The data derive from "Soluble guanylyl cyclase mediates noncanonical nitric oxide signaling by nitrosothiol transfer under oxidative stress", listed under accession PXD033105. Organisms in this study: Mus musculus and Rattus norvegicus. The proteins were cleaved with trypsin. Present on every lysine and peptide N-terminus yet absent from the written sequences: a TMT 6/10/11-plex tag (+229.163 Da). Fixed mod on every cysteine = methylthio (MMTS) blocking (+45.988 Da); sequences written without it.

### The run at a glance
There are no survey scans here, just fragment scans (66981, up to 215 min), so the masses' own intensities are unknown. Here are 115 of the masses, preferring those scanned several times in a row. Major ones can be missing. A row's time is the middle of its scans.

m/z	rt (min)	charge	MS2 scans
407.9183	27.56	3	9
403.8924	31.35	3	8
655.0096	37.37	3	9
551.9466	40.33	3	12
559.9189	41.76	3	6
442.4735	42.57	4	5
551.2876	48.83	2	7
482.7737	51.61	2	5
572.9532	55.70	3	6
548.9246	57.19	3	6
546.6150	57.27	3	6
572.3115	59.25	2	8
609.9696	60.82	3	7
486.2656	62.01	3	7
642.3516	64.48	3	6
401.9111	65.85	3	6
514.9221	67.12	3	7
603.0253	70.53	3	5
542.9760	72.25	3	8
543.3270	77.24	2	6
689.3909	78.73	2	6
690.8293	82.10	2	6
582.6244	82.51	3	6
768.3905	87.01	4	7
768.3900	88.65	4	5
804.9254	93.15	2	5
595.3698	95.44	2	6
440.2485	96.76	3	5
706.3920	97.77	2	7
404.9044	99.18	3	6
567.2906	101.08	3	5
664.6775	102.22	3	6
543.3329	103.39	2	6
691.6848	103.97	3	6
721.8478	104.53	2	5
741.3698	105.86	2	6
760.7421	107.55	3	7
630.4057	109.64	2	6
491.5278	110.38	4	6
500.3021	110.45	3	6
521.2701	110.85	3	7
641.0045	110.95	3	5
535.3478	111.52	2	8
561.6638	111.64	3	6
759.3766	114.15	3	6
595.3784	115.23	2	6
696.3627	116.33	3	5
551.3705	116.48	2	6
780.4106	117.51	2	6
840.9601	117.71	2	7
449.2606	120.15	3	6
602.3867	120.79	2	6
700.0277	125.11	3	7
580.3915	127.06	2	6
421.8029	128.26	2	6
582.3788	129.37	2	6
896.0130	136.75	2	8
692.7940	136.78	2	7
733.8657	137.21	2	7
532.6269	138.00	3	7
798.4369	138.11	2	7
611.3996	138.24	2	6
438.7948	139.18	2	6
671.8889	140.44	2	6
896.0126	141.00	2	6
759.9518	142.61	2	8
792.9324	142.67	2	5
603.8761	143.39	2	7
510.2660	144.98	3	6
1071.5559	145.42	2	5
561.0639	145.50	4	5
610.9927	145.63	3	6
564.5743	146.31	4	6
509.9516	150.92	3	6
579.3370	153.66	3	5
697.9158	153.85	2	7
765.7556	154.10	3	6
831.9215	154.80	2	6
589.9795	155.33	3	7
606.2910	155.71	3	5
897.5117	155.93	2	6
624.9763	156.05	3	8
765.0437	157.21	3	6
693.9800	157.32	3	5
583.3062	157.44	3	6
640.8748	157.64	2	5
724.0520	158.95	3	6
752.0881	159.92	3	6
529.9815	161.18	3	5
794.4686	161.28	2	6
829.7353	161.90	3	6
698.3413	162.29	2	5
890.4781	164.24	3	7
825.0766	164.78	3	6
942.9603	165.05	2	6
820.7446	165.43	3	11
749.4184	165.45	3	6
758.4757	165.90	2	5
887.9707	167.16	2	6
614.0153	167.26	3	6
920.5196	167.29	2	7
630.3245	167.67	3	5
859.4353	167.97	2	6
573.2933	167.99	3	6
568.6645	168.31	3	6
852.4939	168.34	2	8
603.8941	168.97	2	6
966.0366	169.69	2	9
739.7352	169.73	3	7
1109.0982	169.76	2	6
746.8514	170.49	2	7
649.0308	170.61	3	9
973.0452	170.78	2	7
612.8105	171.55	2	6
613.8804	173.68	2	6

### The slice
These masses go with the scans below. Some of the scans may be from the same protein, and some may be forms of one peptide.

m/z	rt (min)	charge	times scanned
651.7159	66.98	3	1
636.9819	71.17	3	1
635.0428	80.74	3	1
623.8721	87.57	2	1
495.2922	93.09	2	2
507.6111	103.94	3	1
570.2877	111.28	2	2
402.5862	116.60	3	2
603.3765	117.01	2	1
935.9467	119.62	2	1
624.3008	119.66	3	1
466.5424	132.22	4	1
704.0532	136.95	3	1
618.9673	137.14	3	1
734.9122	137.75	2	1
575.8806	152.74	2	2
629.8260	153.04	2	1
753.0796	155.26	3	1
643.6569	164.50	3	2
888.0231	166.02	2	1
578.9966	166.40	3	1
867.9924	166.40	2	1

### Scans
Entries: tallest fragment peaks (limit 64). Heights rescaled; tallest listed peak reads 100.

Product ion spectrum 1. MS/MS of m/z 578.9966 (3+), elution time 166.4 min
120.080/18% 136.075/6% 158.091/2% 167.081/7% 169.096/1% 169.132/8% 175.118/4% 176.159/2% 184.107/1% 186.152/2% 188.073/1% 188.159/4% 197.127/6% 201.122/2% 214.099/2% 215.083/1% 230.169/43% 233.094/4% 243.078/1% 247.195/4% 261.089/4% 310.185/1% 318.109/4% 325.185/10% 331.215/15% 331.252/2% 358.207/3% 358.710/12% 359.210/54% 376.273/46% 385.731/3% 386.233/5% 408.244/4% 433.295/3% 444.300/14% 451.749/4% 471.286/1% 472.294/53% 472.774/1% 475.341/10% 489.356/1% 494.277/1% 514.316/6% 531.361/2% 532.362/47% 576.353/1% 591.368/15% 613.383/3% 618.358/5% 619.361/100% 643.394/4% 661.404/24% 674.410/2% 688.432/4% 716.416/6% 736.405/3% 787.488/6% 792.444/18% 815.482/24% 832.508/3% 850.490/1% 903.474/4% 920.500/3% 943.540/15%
Putative IDs:
#1 ELFPVQMEGVK - confident
Source protein: Mitochondrial import receptor subunit TOM40 homolog (Tomm40, Q75Q40, Rattus norvegicus)
Peak identities:
| m/z | ion |
|---|---|
| 120.080 | imm(F) |
| 169.132 | int(PV-CO) |
| 197.127 | int(PV) |
| 230.169 | whole tag |
| 233.094 | int(ME-CO) |
| 243.078 | int(ME-H2O) |
| 261.089 | int(ME) |
| 318.109 | int(MEG) |
| 325.185 | int(PVQ) |
| 331.215 | a1 |
| 358.207 | int(LFP) |
| 359.210 | b1 |
| 376.273 | y1 |
| 444.300 | a2 |
| 451.749 | y6-H2O++ |
| 472.294 | b2 |
| 475.341 | y2 |
| 532.362 | y3 |
| 591.368 | a3 |
| 619.361 | b3 |
| 643.394 | y4-H2O |
| 661.404 | y4 |
| 716.416 | b4 |
| 787.488 | a5 |
| 792.444 | y5 |
| 815.482 | b5 |
| 903.474 | y6-NH3 |
| 920.500 | y6 |
| 943.540 | b6 |

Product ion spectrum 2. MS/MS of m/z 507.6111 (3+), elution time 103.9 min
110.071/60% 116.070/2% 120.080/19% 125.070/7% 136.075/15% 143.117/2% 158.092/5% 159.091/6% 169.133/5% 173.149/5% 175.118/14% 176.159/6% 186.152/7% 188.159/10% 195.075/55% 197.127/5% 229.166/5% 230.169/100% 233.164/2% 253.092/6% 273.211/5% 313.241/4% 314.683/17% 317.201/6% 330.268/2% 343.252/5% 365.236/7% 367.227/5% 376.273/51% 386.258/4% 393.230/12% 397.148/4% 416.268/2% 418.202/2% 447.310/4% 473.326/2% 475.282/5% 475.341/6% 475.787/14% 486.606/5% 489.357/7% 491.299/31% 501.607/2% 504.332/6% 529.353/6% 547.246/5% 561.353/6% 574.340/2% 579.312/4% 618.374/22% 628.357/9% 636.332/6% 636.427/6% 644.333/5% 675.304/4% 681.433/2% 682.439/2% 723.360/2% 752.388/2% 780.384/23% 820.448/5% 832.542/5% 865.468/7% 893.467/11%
Putative IDs:
#1 YWGSGLHDK - confident
Source protein: Serine/threonine-protein kinase VRK1 (Vrk1, Q80X41, Mus musculus)
Peak identities:
| m/z | ion |
|---|---|
| 110.071 | imm(H) |
| 136.075 | imm(Y) |
| 159.091 | imm(W) |
| 230.169 | whole tag |
| 314.683 | y3++ |
| 365.236 | a1 |
| 376.273 | y1 |
| 393.230 | b1 |
| 491.299 | y2 |
| 501.607 | precursor-H2O+++ |
| 579.312 | b2 |
| 628.357 | y3 |
| 636.332 | b3 |
| 723.360 | b4 |
| 752.388 | a5 |
| 780.384 | b5 |
| 865.468 | a6 |
| 893.467 | b6 |

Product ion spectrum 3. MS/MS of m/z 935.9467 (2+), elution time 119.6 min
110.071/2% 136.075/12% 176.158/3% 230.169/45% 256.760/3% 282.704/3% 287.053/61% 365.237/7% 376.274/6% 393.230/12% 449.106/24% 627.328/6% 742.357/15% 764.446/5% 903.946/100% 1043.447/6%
Putative IDs:
#1 YYADGEDAYAM(ox)K - fairly confident
Source protein: N-alpha-acetyltransferase 11 (Naa11, Q4V8K3, Rattus norvegicus) (or a close relative)
Peak identities:
| m/z | ion |
|---|---|
| 136.075 | imm(Y) |
| 230.169 | whole tag |
| 365.237 | a1 |
| 376.274 | y1 |
| 393.230 | b1 |
| 627.328 | b3 |
| 742.357 | b4 |
| 764.446 | y5-CH4SO |
| 903.946 | precursor-CH4SO++ |
| 1043.447 | b7 |

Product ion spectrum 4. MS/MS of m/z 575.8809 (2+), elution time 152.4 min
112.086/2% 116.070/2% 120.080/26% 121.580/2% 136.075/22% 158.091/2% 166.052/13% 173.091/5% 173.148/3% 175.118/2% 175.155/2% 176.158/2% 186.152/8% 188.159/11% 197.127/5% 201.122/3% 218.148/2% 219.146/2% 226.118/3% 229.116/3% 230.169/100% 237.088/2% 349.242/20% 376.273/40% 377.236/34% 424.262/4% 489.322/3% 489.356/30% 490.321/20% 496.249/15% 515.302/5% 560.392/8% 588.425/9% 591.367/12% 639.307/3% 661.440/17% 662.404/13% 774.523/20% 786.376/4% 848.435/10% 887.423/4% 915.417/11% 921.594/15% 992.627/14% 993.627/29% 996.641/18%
Putative IDs: not identified

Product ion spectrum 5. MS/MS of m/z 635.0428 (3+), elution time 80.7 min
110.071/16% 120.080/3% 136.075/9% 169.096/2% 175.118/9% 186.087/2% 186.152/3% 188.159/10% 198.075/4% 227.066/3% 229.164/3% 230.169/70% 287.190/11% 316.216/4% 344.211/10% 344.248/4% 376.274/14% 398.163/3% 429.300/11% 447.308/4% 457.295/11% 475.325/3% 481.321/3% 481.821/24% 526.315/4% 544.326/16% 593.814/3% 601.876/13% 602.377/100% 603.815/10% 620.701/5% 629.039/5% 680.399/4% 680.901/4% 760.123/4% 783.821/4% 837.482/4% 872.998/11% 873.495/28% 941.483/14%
Putative IDs:
#1 GGLSPANDTGAKK - confident
Source protein: Glycylpeptide N-tetradecanoyltransferase 1 (Nmt1, Q8K1Q0, Rattus norvegicus)
Peak identities:
| m/z | ion |
|---|---|
| 230.169 | whole tag |
| 287.190 | b1 |
| 316.216 | a2 |
| 344.211 | b2 |
| 376.274 | y1 |
| 398.163 | int(PAND) |
| 429.300 | a3 |
| 457.295 | b3 |
| 481.821 | y5++ |
| 526.315 | b4-H2O |
| 544.326 | b4 |
| 629.039 | precursor-H2O+++ |
| 680.399 | y9++ |
| 680.901 | y9++ isotope |
| 941.483 | b8 |

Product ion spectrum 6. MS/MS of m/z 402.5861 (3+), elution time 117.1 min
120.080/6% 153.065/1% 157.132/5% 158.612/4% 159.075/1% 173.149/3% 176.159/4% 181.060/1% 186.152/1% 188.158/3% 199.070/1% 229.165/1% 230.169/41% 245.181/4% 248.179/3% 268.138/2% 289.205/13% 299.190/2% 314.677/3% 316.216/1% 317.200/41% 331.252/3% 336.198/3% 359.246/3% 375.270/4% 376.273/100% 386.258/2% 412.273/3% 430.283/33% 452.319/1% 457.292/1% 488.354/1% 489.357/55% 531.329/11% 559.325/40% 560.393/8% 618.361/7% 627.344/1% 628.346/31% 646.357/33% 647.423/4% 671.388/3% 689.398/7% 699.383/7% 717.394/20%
Putative IDs:
#1 SLESALK - confident
Source protein: Actin-related protein 2/3 complex subunit 1B (Arpc1b, O88656, Rattus norvegicus)
Peak identities:
| m/z | ion |
|---|---|
| 159.075 | int(SA) |
| 230.169 | whole tag |
| 245.181 | y2++ |
| 289.205 | a1 |
| 317.200 | b1 |
| 359.246 | y1-NH3 |
| 376.273 | y1 |
| 412.273 | b2-H2O |
| 430.283 | b2 |
| 489.357 | y2 |
| 531.329 | a3 |
| 559.325 | b3 |
| 560.393 | y3 |
| 618.361 | a4 |
| 628.346 | b4-H2O |
| 646.357 | b4 |
| 647.423 | y4 |
| 689.398 | a5 |
| 699.383 | b5-H2O |
| 717.394 | b5 |

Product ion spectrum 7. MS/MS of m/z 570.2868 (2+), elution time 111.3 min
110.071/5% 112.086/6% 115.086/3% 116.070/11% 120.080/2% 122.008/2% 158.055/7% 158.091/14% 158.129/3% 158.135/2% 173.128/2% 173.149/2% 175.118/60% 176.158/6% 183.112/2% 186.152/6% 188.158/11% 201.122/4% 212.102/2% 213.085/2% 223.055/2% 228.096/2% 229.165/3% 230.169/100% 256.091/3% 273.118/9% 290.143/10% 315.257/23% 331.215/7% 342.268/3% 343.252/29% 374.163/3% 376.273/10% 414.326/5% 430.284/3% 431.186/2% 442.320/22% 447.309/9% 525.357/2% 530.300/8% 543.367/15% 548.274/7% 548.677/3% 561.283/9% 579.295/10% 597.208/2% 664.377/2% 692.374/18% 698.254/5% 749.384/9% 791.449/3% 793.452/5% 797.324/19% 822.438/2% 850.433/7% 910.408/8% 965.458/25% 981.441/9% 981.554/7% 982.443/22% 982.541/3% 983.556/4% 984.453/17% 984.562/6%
Putative IDs:
#1 IVTCGTDR - confident
Source protein: Actin-related protein 2/3 complex subunit 1B (Arpc1b, O88656, Rattus norvegicus)
Peak identities:
| m/z | ion |
|---|---|
| 112.086 | imm(R-NH3) |
| 158.091 | y1-NH3 |
| 173.128 | int(VT-CO) |
| 175.118 | y1 |
| 183.112 | int(VT-H2O) |
| 201.122 | int(VT) |
| 230.169 | whole tag |
| 273.118 | y2-NH3 |
| 290.143 | y2 |
| 315.257 | a1 |
| 343.252 | b1 |
| 374.163 | y3-NH3 |
| 414.326 | a2 |
| 431.186 | y4-NH3 |
| 442.320 | b2 |
| 525.357 | b3-H2O |
| 543.367 | b3 |
| 561.283 | precursor-H2O++ |
| 597.208 | y5 |
| 698.254 | y6 |
| 749.384 | b5 |
| 797.324 | y7 |
| 822.438 | a6 |
| 850.433 | b6 |
| 965.458 | b7 |

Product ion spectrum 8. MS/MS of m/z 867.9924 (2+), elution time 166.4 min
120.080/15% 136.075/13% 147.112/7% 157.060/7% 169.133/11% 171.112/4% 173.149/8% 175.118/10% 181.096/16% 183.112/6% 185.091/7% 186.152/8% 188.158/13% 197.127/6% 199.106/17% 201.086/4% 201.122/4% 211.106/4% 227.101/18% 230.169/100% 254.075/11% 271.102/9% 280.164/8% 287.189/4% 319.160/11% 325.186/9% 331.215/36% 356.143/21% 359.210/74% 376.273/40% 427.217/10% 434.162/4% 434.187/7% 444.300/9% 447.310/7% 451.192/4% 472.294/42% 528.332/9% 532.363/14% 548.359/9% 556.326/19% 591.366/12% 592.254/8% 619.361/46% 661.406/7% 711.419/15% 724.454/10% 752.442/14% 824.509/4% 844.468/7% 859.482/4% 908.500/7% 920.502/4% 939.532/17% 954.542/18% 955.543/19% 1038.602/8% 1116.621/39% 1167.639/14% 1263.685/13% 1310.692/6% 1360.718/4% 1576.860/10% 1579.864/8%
Same neutral mass as scan 1, in a different charge state and at about the same time. Recurring here: scan 1's b1, b2, b3, y1, y3, y4 and y6.
Putative IDs:
#1 ELFPVQMEGVK - confident
Source protein: Mitochondrial import receptor subunit TOM40 homolog (Tomm40, Q75Q40, Rattus norvegicus)
Peak identities:
| m/z | ion |
|---|---|
| 120.080 | imm(F) |
| 230.169 | whole tag |
| 325.186 | int(PVQ) |
| 331.215 | a1 |
| 359.210 | b1 |
| 376.273 | y1 |
| 444.300 | a2 |
| 472.294 | b2 |
| 532.363 | y3 |
| 591.366 | a3 |
| 619.361 | b3 |
| 661.406 | y4 |
| 859.482 | precursor-NH3++ |
| 920.502 | y6 |
| 1116.621 | y8 |
| 1263.685 | y9 |

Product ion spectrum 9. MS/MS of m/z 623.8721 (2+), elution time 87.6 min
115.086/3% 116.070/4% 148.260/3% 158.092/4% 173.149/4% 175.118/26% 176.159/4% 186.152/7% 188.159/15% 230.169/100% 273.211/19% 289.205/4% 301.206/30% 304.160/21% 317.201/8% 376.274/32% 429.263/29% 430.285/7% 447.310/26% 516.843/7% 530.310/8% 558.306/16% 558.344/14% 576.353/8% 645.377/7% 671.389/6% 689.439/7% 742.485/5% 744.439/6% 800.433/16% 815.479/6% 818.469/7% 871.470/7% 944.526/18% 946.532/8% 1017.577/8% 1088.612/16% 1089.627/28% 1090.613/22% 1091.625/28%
Putative IDs:
#1 AQELEAK - confident
Source protein: Surfeit locus protein 6 (Surf6, P70279, Mus musculus)
Peak identities:
| m/z | ion |
|---|---|
| 230.169 | whole tag |
| 273.211 | a1 |
| 301.206 | b1 |
| 376.274 | y1 |
| 429.263 | b2 |
| 430.285 | y2-NH3 |
| 447.310 | y2 |
| 530.310 | a3 |
| 558.306 | b3 |
| 558.344 | y3-H2O |
| 576.353 | y3 |
| 671.389 | b4 |
| 689.439 | y4 |
| 800.433 | b5 |
| 871.470 | b6 |
| 946.532 | y6 |

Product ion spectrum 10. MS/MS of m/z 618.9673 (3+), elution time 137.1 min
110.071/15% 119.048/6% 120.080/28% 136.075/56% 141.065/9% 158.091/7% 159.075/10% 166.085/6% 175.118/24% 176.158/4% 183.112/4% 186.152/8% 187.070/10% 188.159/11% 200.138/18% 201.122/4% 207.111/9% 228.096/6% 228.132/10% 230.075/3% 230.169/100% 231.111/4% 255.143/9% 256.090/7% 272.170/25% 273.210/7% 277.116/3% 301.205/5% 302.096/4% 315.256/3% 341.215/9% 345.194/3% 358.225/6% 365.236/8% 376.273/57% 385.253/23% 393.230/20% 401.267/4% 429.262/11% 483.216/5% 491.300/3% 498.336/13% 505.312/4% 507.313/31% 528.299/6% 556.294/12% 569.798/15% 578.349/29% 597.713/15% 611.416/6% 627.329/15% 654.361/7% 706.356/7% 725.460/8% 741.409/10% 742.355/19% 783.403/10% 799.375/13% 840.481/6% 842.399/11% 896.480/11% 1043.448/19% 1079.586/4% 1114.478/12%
Against scan 3, this peptide measures about 16.00 Da lighter. The peaks in common include that scan's b1, b3, b4, b7 and y1.
Putative IDs:
#1 YYADGEDAYAMK - confident
Source protein: N-alpha-acetyltransferase 11 (Naa11, Q4V8K3, Rattus norvegicus) (or a close relative)
Peak identities:
| m/z | ion |
|---|---|
| 136.075 | imm(Y) |
| 230.169 | whole tag |
| 302.096 | int(DGE) |
| 365.236 | a1 |
| 376.273 | y1 |
| 393.230 | b1 |
| 507.313 | y2 |
| 528.299 | a2 |
| 556.294 | b2 |
| 578.349 | y3 |
| 627.329 | b3 |
| 741.409 | y4 |
| 742.355 | b4 |
| 799.375 | b5 |
| 1043.448 | b7 |
| 1114.478 | b8 |

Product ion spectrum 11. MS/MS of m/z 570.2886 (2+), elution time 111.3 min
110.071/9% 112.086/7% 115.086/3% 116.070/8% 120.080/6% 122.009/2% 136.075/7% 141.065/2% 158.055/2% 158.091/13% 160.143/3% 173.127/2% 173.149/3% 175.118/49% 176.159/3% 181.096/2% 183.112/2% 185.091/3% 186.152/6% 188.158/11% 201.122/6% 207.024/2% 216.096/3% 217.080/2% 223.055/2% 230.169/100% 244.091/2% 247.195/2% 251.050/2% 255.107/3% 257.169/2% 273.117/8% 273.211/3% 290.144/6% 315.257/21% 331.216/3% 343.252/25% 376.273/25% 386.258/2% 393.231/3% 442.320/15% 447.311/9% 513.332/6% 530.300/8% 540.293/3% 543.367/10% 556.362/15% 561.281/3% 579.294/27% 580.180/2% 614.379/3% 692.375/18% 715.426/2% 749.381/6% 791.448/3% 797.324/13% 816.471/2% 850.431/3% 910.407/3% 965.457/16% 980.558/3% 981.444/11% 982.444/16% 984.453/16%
The same precursor as scan 7 and at about the same time. The peaks in common include that scan's b2, b3, b5, b6, b7, y1, y2 and y7.
Putative IDs:
#1 IVTCGTDR - confident
Source protein: Actin-related protein 2/3 complex subunit 1B (Arpc1b, O88656, Rattus norvegicus)
Peak identities:
| m/z | ion |
|---|---|
| 112.086 | imm(R-NH3) |
| 158.091 | y1-NH3 |
| 175.118 | y1 |
| 216.096 | y4-NH3++ |
| 230.169 | whole tag |
| 273.117 | y2-NH3 |
| 290.144 | y2 |
| 315.257 | a1 |
| 343.252 | b1 |
| 442.320 | b2 |
| 543.367 | b3 |
| 561.281 | precursor-H2O++ |
| 580.180 | y5-NH3 |
| 749.381 | b5 |
| 797.324 | y7 |
| 850.431 | b6 |
| 965.457 | b7 |
Probably co-isolated: YADIVTTTTHK/3 at m/z 569.99, with y1 376.273, y2 513.332, b3 579.294, y3 614.379, b4 692.375, y4 715.426, b5 791.448, y5 816.471

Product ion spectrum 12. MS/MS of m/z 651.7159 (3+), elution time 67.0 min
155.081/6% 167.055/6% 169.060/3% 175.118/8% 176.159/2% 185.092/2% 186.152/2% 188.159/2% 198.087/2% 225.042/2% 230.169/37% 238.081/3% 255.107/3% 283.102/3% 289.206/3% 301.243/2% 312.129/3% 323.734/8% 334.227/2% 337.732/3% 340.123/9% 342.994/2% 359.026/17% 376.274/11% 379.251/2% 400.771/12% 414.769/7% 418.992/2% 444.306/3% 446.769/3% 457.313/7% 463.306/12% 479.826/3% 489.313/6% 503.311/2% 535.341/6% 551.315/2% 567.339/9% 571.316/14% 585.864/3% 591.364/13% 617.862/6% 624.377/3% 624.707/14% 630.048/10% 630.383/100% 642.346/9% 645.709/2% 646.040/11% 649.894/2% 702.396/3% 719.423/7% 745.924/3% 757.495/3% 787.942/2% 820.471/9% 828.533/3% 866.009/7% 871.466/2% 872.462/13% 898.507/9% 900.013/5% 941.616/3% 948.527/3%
Putative IDs:
#1 SKM(ox)AIQTQQSK - confident
Source protein: Mitochondrial import receptor subunit TOM40 homolog (Tomm40, Q75Q40, Rattus norvegicus)
Peak identities:
| m/z | ion |
|---|---|
| 230.169 | whole tag |
| 289.206 | a1 |
| 337.732 | b2++ |
| 376.274 | y1 |
| 446.769 | b4++ |
| 463.306 | y2 |
| 503.311 | b5++ |
| 567.339 | b6++ |
| 591.364 | y3 |
| 617.862 | b7++ |
| 630.383 | precursor-CH4SO+++ |
| 645.709 | precursor-H2O+++ |
| 646.040 | precursor-NH3+++ |
| 702.396 | y4-NH3 |
| 719.423 | y4 |
| 745.924 | b9++ |
| 757.495 | b3-CH4SO |
| 820.471 | y5 |
| 828.533 | b4-CH4SO |
| 941.616 | b5-CH4SO |
| 948.527 | y6 |

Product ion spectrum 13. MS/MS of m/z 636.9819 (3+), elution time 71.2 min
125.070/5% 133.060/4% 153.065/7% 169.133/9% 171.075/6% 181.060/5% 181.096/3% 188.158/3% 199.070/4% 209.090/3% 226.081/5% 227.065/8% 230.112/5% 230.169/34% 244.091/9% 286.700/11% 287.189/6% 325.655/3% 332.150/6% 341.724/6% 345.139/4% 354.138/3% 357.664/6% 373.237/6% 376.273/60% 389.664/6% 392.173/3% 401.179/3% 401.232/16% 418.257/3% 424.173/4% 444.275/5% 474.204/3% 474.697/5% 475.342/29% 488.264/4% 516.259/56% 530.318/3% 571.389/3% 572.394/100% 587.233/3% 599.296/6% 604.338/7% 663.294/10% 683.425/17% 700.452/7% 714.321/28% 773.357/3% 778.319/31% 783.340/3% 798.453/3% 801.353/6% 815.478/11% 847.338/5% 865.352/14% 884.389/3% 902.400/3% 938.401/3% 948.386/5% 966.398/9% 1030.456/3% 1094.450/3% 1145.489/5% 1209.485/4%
Putative IDs:
#1 GNDM(ox)DSTQDQPVK - confident
Source protein: Glycylpeptide N-tetradecanoyltransferase 1 (Nmt1, Q8K1Q0, Rattus norvegicus)
Peak identities:
| m/z | ion |
|---|---|
| 230.112 | int(TQ) |
| 230.169 | whole tag |
| 244.091 | int(QD) |
| 286.700 | y3++ |
| 287.189 | b1 |
| 345.139 | int(TQD) |
| 373.237 | a2 |
| 376.273 | y1 |
| 401.232 | b2 |
| 475.342 | y2 |
| 488.264 | a3 |
| 516.259 | b3 |
| 572.394 | y3 |
| 599.296 | b4-CH4SO |
| 663.294 | b4 |
| 683.425 | y4-NH3 |
| 700.452 | y4 |
| 714.321 | b5-CH4SO |
| 778.319 | b5 |
| 798.453 | y5-NH3 |
| 801.353 | b6-CH4SO |
| 815.478 | y5 |
| 847.338 | b6-H2O |
| 865.352 | b6 |
| 902.400 | b7-CH4SO |
| 938.401 | a7 |
| 948.386 | b7-H2O |
| 966.398 | b7 |
| 1030.456 | b8-CH4SO |
| 1094.450 | b8 |
| 1145.489 | b9-CH4SO |
| 1209.485 | b9 |

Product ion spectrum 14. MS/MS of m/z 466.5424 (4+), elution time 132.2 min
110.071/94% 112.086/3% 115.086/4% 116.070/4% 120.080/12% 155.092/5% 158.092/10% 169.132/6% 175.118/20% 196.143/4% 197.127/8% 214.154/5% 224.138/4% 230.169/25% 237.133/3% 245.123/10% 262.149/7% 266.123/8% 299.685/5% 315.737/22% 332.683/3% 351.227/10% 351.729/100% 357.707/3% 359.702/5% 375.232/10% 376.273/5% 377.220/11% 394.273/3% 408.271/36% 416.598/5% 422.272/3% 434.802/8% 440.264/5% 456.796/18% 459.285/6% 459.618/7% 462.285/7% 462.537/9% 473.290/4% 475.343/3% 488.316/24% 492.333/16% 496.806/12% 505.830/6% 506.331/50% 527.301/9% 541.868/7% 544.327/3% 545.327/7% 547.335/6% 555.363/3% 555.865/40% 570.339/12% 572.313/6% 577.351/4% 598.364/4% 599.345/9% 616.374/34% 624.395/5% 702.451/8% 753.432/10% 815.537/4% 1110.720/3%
Putative IDs:
#1 KDIPVVHQLLSR - confident
Source protein: Glycylpeptide N-tetradecanoyltransferase 1 (Nmt1, Q8K1Q0, Rattus norvegicus)
Peak identities:
| m/z | ion |
|---|---|
| 110.071 | imm(H) |
| 112.086 | imm(R-NH3) |
| 158.092 | y1-NH3 |
| 169.132 | int(PV-CO) |
| 175.118 | y1 |
| 197.127 | int(PV) |
| 230.169 | whole tag |
| 237.133 | int(VH) |
| 245.123 | y2-NH3 |
| 262.149 | y2 |
| 266.123 | int(HQ) |
| 299.685 | y5-H2O++ |
| 351.729 | b2++ |
| 375.232 | y3 |
| 377.220 | y6++ |
| 408.271 | b3++ |
| 416.598 | b7+++ |
| 456.796 | b4++ |
| 459.285 | b8+++ |
| 459.618 | b8+++ isotope |
| 462.285 | precursor-NH3++++ |
| 462.537 | precursor-NH3++++ isotope |
| 488.316 | y4 |
| 506.331 | b5++ |
| 555.865 | b6++ |
| 598.364 | y5-H2O |
| 599.345 | y5-NH3 |
| 616.374 | y5 |
| 624.395 | b7++ |
| 702.451 | b2 |
| 753.432 | y6 |
| 815.537 | b3 |
| 1110.720 | b6 |

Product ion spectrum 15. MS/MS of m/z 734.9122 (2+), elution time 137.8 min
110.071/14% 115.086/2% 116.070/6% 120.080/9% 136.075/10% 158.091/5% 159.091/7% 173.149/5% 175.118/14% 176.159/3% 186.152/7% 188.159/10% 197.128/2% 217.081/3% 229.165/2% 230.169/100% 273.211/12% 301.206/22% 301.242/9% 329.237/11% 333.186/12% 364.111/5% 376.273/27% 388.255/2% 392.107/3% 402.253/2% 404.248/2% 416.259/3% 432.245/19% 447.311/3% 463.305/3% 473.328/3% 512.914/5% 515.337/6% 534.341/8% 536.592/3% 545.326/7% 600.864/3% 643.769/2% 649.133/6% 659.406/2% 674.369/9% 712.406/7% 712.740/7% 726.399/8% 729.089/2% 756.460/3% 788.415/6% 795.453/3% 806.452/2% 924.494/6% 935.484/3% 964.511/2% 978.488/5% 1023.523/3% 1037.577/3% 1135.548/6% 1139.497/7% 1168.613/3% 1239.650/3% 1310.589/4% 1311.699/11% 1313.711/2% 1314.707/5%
Putative IDs:
#1 AMIENFSAK - confident
Source protein: N-alpha-acetyltransferase 11 (Naa11, Q4V8K3, Rattus norvegicus)
Peak identities:
| m/z | ion |
|---|---|
| 120.080 | imm(F) |
| 230.169 | whole tag |
| 273.211 | a1 |
| 301.206 | b1 |
| 376.273 | y1 |
| 404.248 | a2 |
| 432.245 | b2 |
| 447.311 | y2 |
| 534.341 | y3 |
| 545.326 | b3 |
| 674.369 | b4 |
| 726.399 | precursor-NH3++ |
| 788.415 | b5 |
| 795.453 | y5 |
| 924.494 | y6 |
| 935.484 | b6 |
| 1037.577 | y7 |
| 1168.613 | y8 |

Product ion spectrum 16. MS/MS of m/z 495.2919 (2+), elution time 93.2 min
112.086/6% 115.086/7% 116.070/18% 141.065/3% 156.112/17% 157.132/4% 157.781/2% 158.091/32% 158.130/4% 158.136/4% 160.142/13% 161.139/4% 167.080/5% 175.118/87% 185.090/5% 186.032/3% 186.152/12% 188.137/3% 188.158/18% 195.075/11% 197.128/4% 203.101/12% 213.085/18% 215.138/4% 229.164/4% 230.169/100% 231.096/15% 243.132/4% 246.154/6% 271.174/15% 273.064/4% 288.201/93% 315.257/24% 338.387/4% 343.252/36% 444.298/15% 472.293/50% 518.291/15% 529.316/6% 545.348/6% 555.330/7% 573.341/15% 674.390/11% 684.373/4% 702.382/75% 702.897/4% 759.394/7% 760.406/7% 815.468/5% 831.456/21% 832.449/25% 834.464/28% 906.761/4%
Putative IDs: no peptide assigned

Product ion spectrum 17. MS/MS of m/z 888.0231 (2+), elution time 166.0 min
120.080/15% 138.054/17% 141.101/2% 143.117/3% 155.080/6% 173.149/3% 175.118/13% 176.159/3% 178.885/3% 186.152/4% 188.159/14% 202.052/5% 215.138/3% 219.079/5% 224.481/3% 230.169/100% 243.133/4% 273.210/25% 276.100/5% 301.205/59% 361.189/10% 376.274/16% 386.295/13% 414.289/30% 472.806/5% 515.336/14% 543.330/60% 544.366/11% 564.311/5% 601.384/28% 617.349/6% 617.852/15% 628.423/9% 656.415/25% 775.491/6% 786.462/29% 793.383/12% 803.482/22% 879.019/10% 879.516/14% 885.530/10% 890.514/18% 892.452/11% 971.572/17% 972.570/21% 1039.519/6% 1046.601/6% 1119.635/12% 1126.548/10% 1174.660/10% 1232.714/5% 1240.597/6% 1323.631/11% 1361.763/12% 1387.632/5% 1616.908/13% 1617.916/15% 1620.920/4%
Putative IDs:
#1 AIELFSVGQGPAK - confident
Source protein: Glycylpeptide N-tetradecanoyltransferase 1 (Nmt1, Q8K1Q0, Rattus norvegicus)
Peak identities:
| m/z | ion |
|---|---|
| 120.080 | imm(F) |
| 155.080 | int(GP) |
| 215.138 | int(IE-CO) |
| 230.169 | whole tag |
| 243.133 | int(IE) |
| 273.210 | a1 |
| 301.205 | b1 |
| 376.274 | y1 |
| 386.295 | a2 |
| 414.289 | b2 |
| 515.336 | a3 |
| 543.330 | b3 |
| 544.366 | y3 |
| 601.384 | y4 |
| 628.423 | a4 |
| 656.415 | b4 |
| 775.491 | a5 |
| 786.462 | y6 |
| 803.482 | b5 |
| 879.019 | precursor-H2O++ |
| 879.516 | precursor-NH3++ |
| 885.530 | y7 |
| 890.514 | b6 |
| 971.572 | b7-H2O |
| 972.570 | y8 |
| 1046.601 | b8 |
| 1119.635 | y9 |
| 1174.660 | b9 |
| 1232.714 | y10 |
| 1361.763 | y11 |

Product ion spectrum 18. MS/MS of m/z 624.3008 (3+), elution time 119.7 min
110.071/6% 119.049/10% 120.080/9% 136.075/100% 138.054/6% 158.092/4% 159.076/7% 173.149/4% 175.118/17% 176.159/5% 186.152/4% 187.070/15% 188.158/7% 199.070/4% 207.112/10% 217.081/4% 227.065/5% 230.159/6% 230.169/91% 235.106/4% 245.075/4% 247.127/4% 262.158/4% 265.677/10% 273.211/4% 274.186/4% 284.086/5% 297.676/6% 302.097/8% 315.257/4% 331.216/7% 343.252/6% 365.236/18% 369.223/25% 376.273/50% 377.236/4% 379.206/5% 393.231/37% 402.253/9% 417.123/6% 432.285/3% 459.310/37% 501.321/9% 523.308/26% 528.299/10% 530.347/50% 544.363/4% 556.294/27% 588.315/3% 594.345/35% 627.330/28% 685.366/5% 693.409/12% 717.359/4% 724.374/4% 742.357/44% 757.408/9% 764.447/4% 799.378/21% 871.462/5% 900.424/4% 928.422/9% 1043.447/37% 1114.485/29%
Same neutral mass as scan 3, in a different charge state and at about the same time. Shared peaks include that scan's b1, b3, b4, b7 and y1.
Putative IDs:
#1 YYADGEDAYAM(ox)K - confident
Source protein: N-alpha-acetyltransferase 11 (Naa11, Q4V8K3, Rattus norvegicus) (or a close relative)
Peak identities:
| m/z | ion |
|---|---|
| 136.075 | imm(Y) |
| 159.076 | int(AD-CO) |
| 187.070 | int(AD) |
| 207.112 | int(YA-CO) |
| 217.081 | int(ED-CO) |
| 227.065 | int(ED-H2O) |
| 230.159 | y2-CH4SO++ |
| 230.169 | whole tag |
| 235.106 | int(YA) |
| 245.075 | int(ED) |
| 262.158 | y2++ |
| 265.677 | y3-CH4SO++ |
| 284.086 | int(DGE-H2O) |
| 297.676 | y3++ |
| 302.097 | int(DGE) |
| 365.236 | a1 |
| 376.273 | y1 |
| 379.206 | y4++ |
| 393.231 | b1 |
| 417.123 | int(DGED) |
| 459.310 | y2-CH4SO |
| 523.308 | y2 |
| 528.299 | a2 |
| 530.347 | y3-CH4SO |
| 556.294 | b2 |
| 594.345 | y3 |
| 627.330 | b3 |
| 693.409 | y4-CH4SO |
| 742.357 | b4 |
| 757.408 | y4 |
| 764.447 | y5-CH4SO |
| 799.378 | b5 |
| 900.424 | a6 |
| 928.422 | b6 |
| 1043.447 | b7 |
| 1114.485 | b8 |

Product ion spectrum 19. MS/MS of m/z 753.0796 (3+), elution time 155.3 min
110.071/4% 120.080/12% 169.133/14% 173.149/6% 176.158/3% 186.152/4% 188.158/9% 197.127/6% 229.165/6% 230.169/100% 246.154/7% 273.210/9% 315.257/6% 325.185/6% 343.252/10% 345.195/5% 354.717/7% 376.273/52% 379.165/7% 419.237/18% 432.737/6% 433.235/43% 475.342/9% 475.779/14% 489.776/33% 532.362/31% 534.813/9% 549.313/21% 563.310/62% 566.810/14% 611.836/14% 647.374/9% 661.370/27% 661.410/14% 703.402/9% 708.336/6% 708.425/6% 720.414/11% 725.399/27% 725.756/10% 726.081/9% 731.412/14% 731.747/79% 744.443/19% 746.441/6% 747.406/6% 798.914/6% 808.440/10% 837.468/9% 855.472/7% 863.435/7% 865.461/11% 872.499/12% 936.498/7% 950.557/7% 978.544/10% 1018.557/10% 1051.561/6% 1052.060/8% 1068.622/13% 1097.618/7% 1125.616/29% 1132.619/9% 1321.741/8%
Compared with scan 8, this peptide measures about 522.25 Da heavier. The peaks in common include that scan's y1, y3 and y4.
Putative IDs:
#1 CKELFPVQM(ox)EGVK - confident
Source protein: Mitochondrial import receptor subunit TOM40 homolog (Tomm40, Q75Q40, Rattus norvegicus)
Peak identities:
| m/z | ion |
|---|---|
| 120.080 | imm(F) |
| 169.133 | int(PV-CO) |
| 197.127 | int(PV) |
| 230.169 | whole tag |
| 325.185 | int(PVQ) |
| 376.273 | y1 |
| 379.165 | b1 |
| 433.235 | b3++ |
| 475.342 | y2 |
| 489.776 | b4++ |
| 532.362 | y3 |
| 534.813 | y8-CH4SO++ |
| 563.310 | b5++ |
| 566.810 | y8++ |
| 611.836 | b6++ |
| 661.370 | b7++ |
| 661.410 | y4 |
| 708.425 | a2 |
| 725.399 | b8++ |
| 731.747 | precursor-CH4SO+++ |
| 744.443 | y5-CH4SO |
| 747.406 | precursor-NH3+++ |
| 798.914 | b9++ |
| 808.440 | y5 |
| 837.468 | a3 |
| 863.435 | b10++ |
| 865.461 | b3 |
| 872.499 | y6-CH4SO |
| 936.498 | y6 |
| 950.557 | a4 |
| 978.544 | b4 |
| 1068.622 | y8-CH4SO |
| 1097.618 | a5 |
| 1125.616 | b5 |
| 1132.619 | y8 |
| 1321.741 | b7 |

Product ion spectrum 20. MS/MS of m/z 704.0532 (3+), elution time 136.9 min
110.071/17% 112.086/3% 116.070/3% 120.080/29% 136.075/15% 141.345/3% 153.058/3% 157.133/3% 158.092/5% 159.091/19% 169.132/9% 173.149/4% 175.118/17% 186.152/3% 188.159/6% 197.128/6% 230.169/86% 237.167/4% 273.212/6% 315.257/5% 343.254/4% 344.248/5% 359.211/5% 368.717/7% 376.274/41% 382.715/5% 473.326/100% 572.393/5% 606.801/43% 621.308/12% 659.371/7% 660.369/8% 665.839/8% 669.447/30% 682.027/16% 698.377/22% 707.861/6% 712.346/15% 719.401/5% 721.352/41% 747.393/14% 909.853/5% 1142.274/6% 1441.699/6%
Putative IDs:
#1 RSYQFWDTQPVPK - confident
Source protein: Glycylpeptide N-tetradecanoyltransferase 1 (Nmt1, Q8K1Q0, Rattus norvegicus)
Peak identities:
| m/z | ion |
|---|---|
| 112.086 | imm(R-NH3) |
| 120.080 | imm(F) |
| 136.075 | imm(Y) |
| 159.091 | imm(W) |
| 169.132 | int(PV-CO) |
| 197.128 | int(PV) |
| 230.169 | whole tag |
| 237.167 | y2++ |
| 376.274 | y1 |
| 382.715 | b4++ |
| 473.326 | y2 |
| 572.393 | y3 |
| 606.801 | b7++ |
| 669.447 | y4 |
| 698.377 | precursor-NH3+++ |
| 712.346 | b9-H2O++ |
| 721.352 | b9++ |
| 747.393 | b4-NH3 |
| 1441.699 | b9 |

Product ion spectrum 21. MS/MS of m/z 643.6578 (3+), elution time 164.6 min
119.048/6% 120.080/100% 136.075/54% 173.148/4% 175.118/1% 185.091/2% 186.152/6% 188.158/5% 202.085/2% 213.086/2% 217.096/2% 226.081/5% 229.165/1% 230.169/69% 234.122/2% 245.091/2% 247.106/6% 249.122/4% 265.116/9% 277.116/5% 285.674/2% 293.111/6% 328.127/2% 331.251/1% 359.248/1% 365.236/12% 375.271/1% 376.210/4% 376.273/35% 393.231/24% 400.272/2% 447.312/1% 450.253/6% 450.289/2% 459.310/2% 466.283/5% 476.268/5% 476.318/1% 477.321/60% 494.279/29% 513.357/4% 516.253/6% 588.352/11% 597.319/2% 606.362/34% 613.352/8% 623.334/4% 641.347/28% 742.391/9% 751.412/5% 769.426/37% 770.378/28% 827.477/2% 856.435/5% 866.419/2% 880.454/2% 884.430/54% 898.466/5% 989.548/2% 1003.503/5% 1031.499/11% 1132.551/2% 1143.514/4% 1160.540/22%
Putative IDs: unassigned

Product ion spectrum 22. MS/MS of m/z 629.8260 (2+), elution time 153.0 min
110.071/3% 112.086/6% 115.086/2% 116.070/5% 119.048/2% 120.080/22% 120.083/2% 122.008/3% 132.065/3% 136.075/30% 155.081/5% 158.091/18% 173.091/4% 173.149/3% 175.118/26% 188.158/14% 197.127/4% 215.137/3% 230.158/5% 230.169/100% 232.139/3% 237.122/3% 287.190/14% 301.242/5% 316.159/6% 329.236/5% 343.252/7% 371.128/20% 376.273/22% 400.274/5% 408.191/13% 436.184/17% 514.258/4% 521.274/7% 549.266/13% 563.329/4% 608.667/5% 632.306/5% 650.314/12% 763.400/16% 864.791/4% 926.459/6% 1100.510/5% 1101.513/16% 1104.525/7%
Putative IDs:
#1 GCLTLYTGR - confident
Source protein: SOSS complex subunit B2 (Nabp1, Q5FVP2, Rattus norvegicus) (or a close relative)
Peak identities:
| m/z | ion |
|---|---|
| 112.086 | imm(R-NH3) |
| 136.075 | imm(Y) |
| 158.091 | y1-NH3 |
| 175.118 | y1 |
| 230.169 | whole tag |
| 232.139 | y2 |
| 287.190 | b1 |
| 316.159 | y3-NH3 |
| 408.191 | a2 |
| 436.184 | b2 |
| 521.274 | a3 |
| 549.266 | b3 |
| 632.306 | b4-H2O |
| 650.314 | b4 |
| 763.400 | b5 |
| 926.459 | b6 |

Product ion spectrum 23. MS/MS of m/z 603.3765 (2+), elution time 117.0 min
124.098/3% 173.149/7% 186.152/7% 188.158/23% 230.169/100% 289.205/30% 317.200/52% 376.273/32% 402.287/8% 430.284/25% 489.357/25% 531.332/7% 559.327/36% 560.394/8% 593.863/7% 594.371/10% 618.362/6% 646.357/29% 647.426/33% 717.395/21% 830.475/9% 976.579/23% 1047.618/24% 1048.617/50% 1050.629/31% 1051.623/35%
The same neutral mass as scan 6, at another charge and at about the same time. The peaks in common include that scan's b2, b3, b4, b5, y1, y2, y3 and y4.
Putative IDs:
#1 SLESALK - confident
Source protein: Actin-related protein 2/3 complex subunit 1B (Arpc1b, O88656, Rattus norvegicus)
Peak identities:
| m/z | ion |
|---|---|
| 230.169 | whole tag |
| 289.205 | a1 |
| 317.200 | b1 |
| 376.273 | y1 |
| 402.287 | a2 |
| 430.284 | b2 |
| 489.357 | y2 |
| 531.332 | a3 |
| 559.327 | b3 |
| 560.394 | y3 |
| 594.371 | precursor-H2O++ |
| 618.362 | a4 |
| 646.357 | b4 |
| 647.426 | y4 |
| 717.395 | b5 |
| 830.475 | b6 |

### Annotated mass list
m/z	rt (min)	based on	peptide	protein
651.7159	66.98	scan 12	SKM(ox)AIQTQQSK	Tomm40
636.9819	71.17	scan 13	GNDM(ox)DSTQDQPVK	Nmt1
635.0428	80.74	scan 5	GGLSPANDTGAKK	Nmt1
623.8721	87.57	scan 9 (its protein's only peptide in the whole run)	AQELEAK	Surf6 (rests on one peptide)
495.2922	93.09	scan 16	unknown	-
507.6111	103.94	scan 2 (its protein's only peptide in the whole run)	YWGSGLHDK	Vrk1 (rests on one peptide)
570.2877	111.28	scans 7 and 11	IVTCGTDR	Arpc1b
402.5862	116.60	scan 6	SLESALK	Arpc1b
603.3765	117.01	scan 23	SLESALK	Arpc1b
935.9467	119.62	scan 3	YYADGEDAYAM(ox)K	Naa11 (or a close relative)
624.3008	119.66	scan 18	YYADGEDAYAM(ox)K	Naa11 (or a close relative)
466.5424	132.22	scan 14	KDIPVVHQLLSR	Nmt1
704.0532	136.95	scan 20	RSYQFWDTQPVPK	Nmt1
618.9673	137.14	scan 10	YYADGEDAYAMK	Naa11 (or a close relative)
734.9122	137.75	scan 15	AMIENFSAK	Naa11
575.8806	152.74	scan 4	unknown	-
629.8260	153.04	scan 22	GCLTLYTGR	Nabp1 (or a close relative)
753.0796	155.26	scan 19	CKELFPVQM(ox)EGVK	Tomm40
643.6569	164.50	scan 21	unknown	-
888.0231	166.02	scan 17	AIELFSVGQGPAK	Nmt1
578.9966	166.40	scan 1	ELFPVQMEGVK	Tomm40
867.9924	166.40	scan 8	ELFPVQMEGVK	Tomm40

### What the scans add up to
- Scans 1, 8, 12 and 19: 3 peptides of Mitochondrial import receptor subunit TOM40 homolog (Tomm40, Q75Q40, Rattus norvegicus). These scans cover residues 90-102 and 174-184 of its 361 residues.
- Scans 3, 10, 15 and 18: 2 peptides of N-alpha-acetyltransferase 11 (Naa11, Q4V8K3, Rattus norvegicus). These scans cover residues 97-105 and 137-148 of its 246 residues. 1 of the peptides could also come from a close relative.
- Scans 5, 13, 14, 17 and 20: 5 peptides of Glycylpeptide N-tetradecanoyltransferase 1 (Nmt1, Q8K1Q0, Rattus norvegicus). These scans cover residues 44-56, 68-80, 95-107, 115-127 and 344-355 of its 496 residues.
- Scans 6, 7, 11 and 23: 2 peptides of Actin-related protein 2/3 complex subunit 1B (Arpc1b, O88656, Rattus norvegicus). These scans cover residues 67-74 and 361-367 of its 372 residues.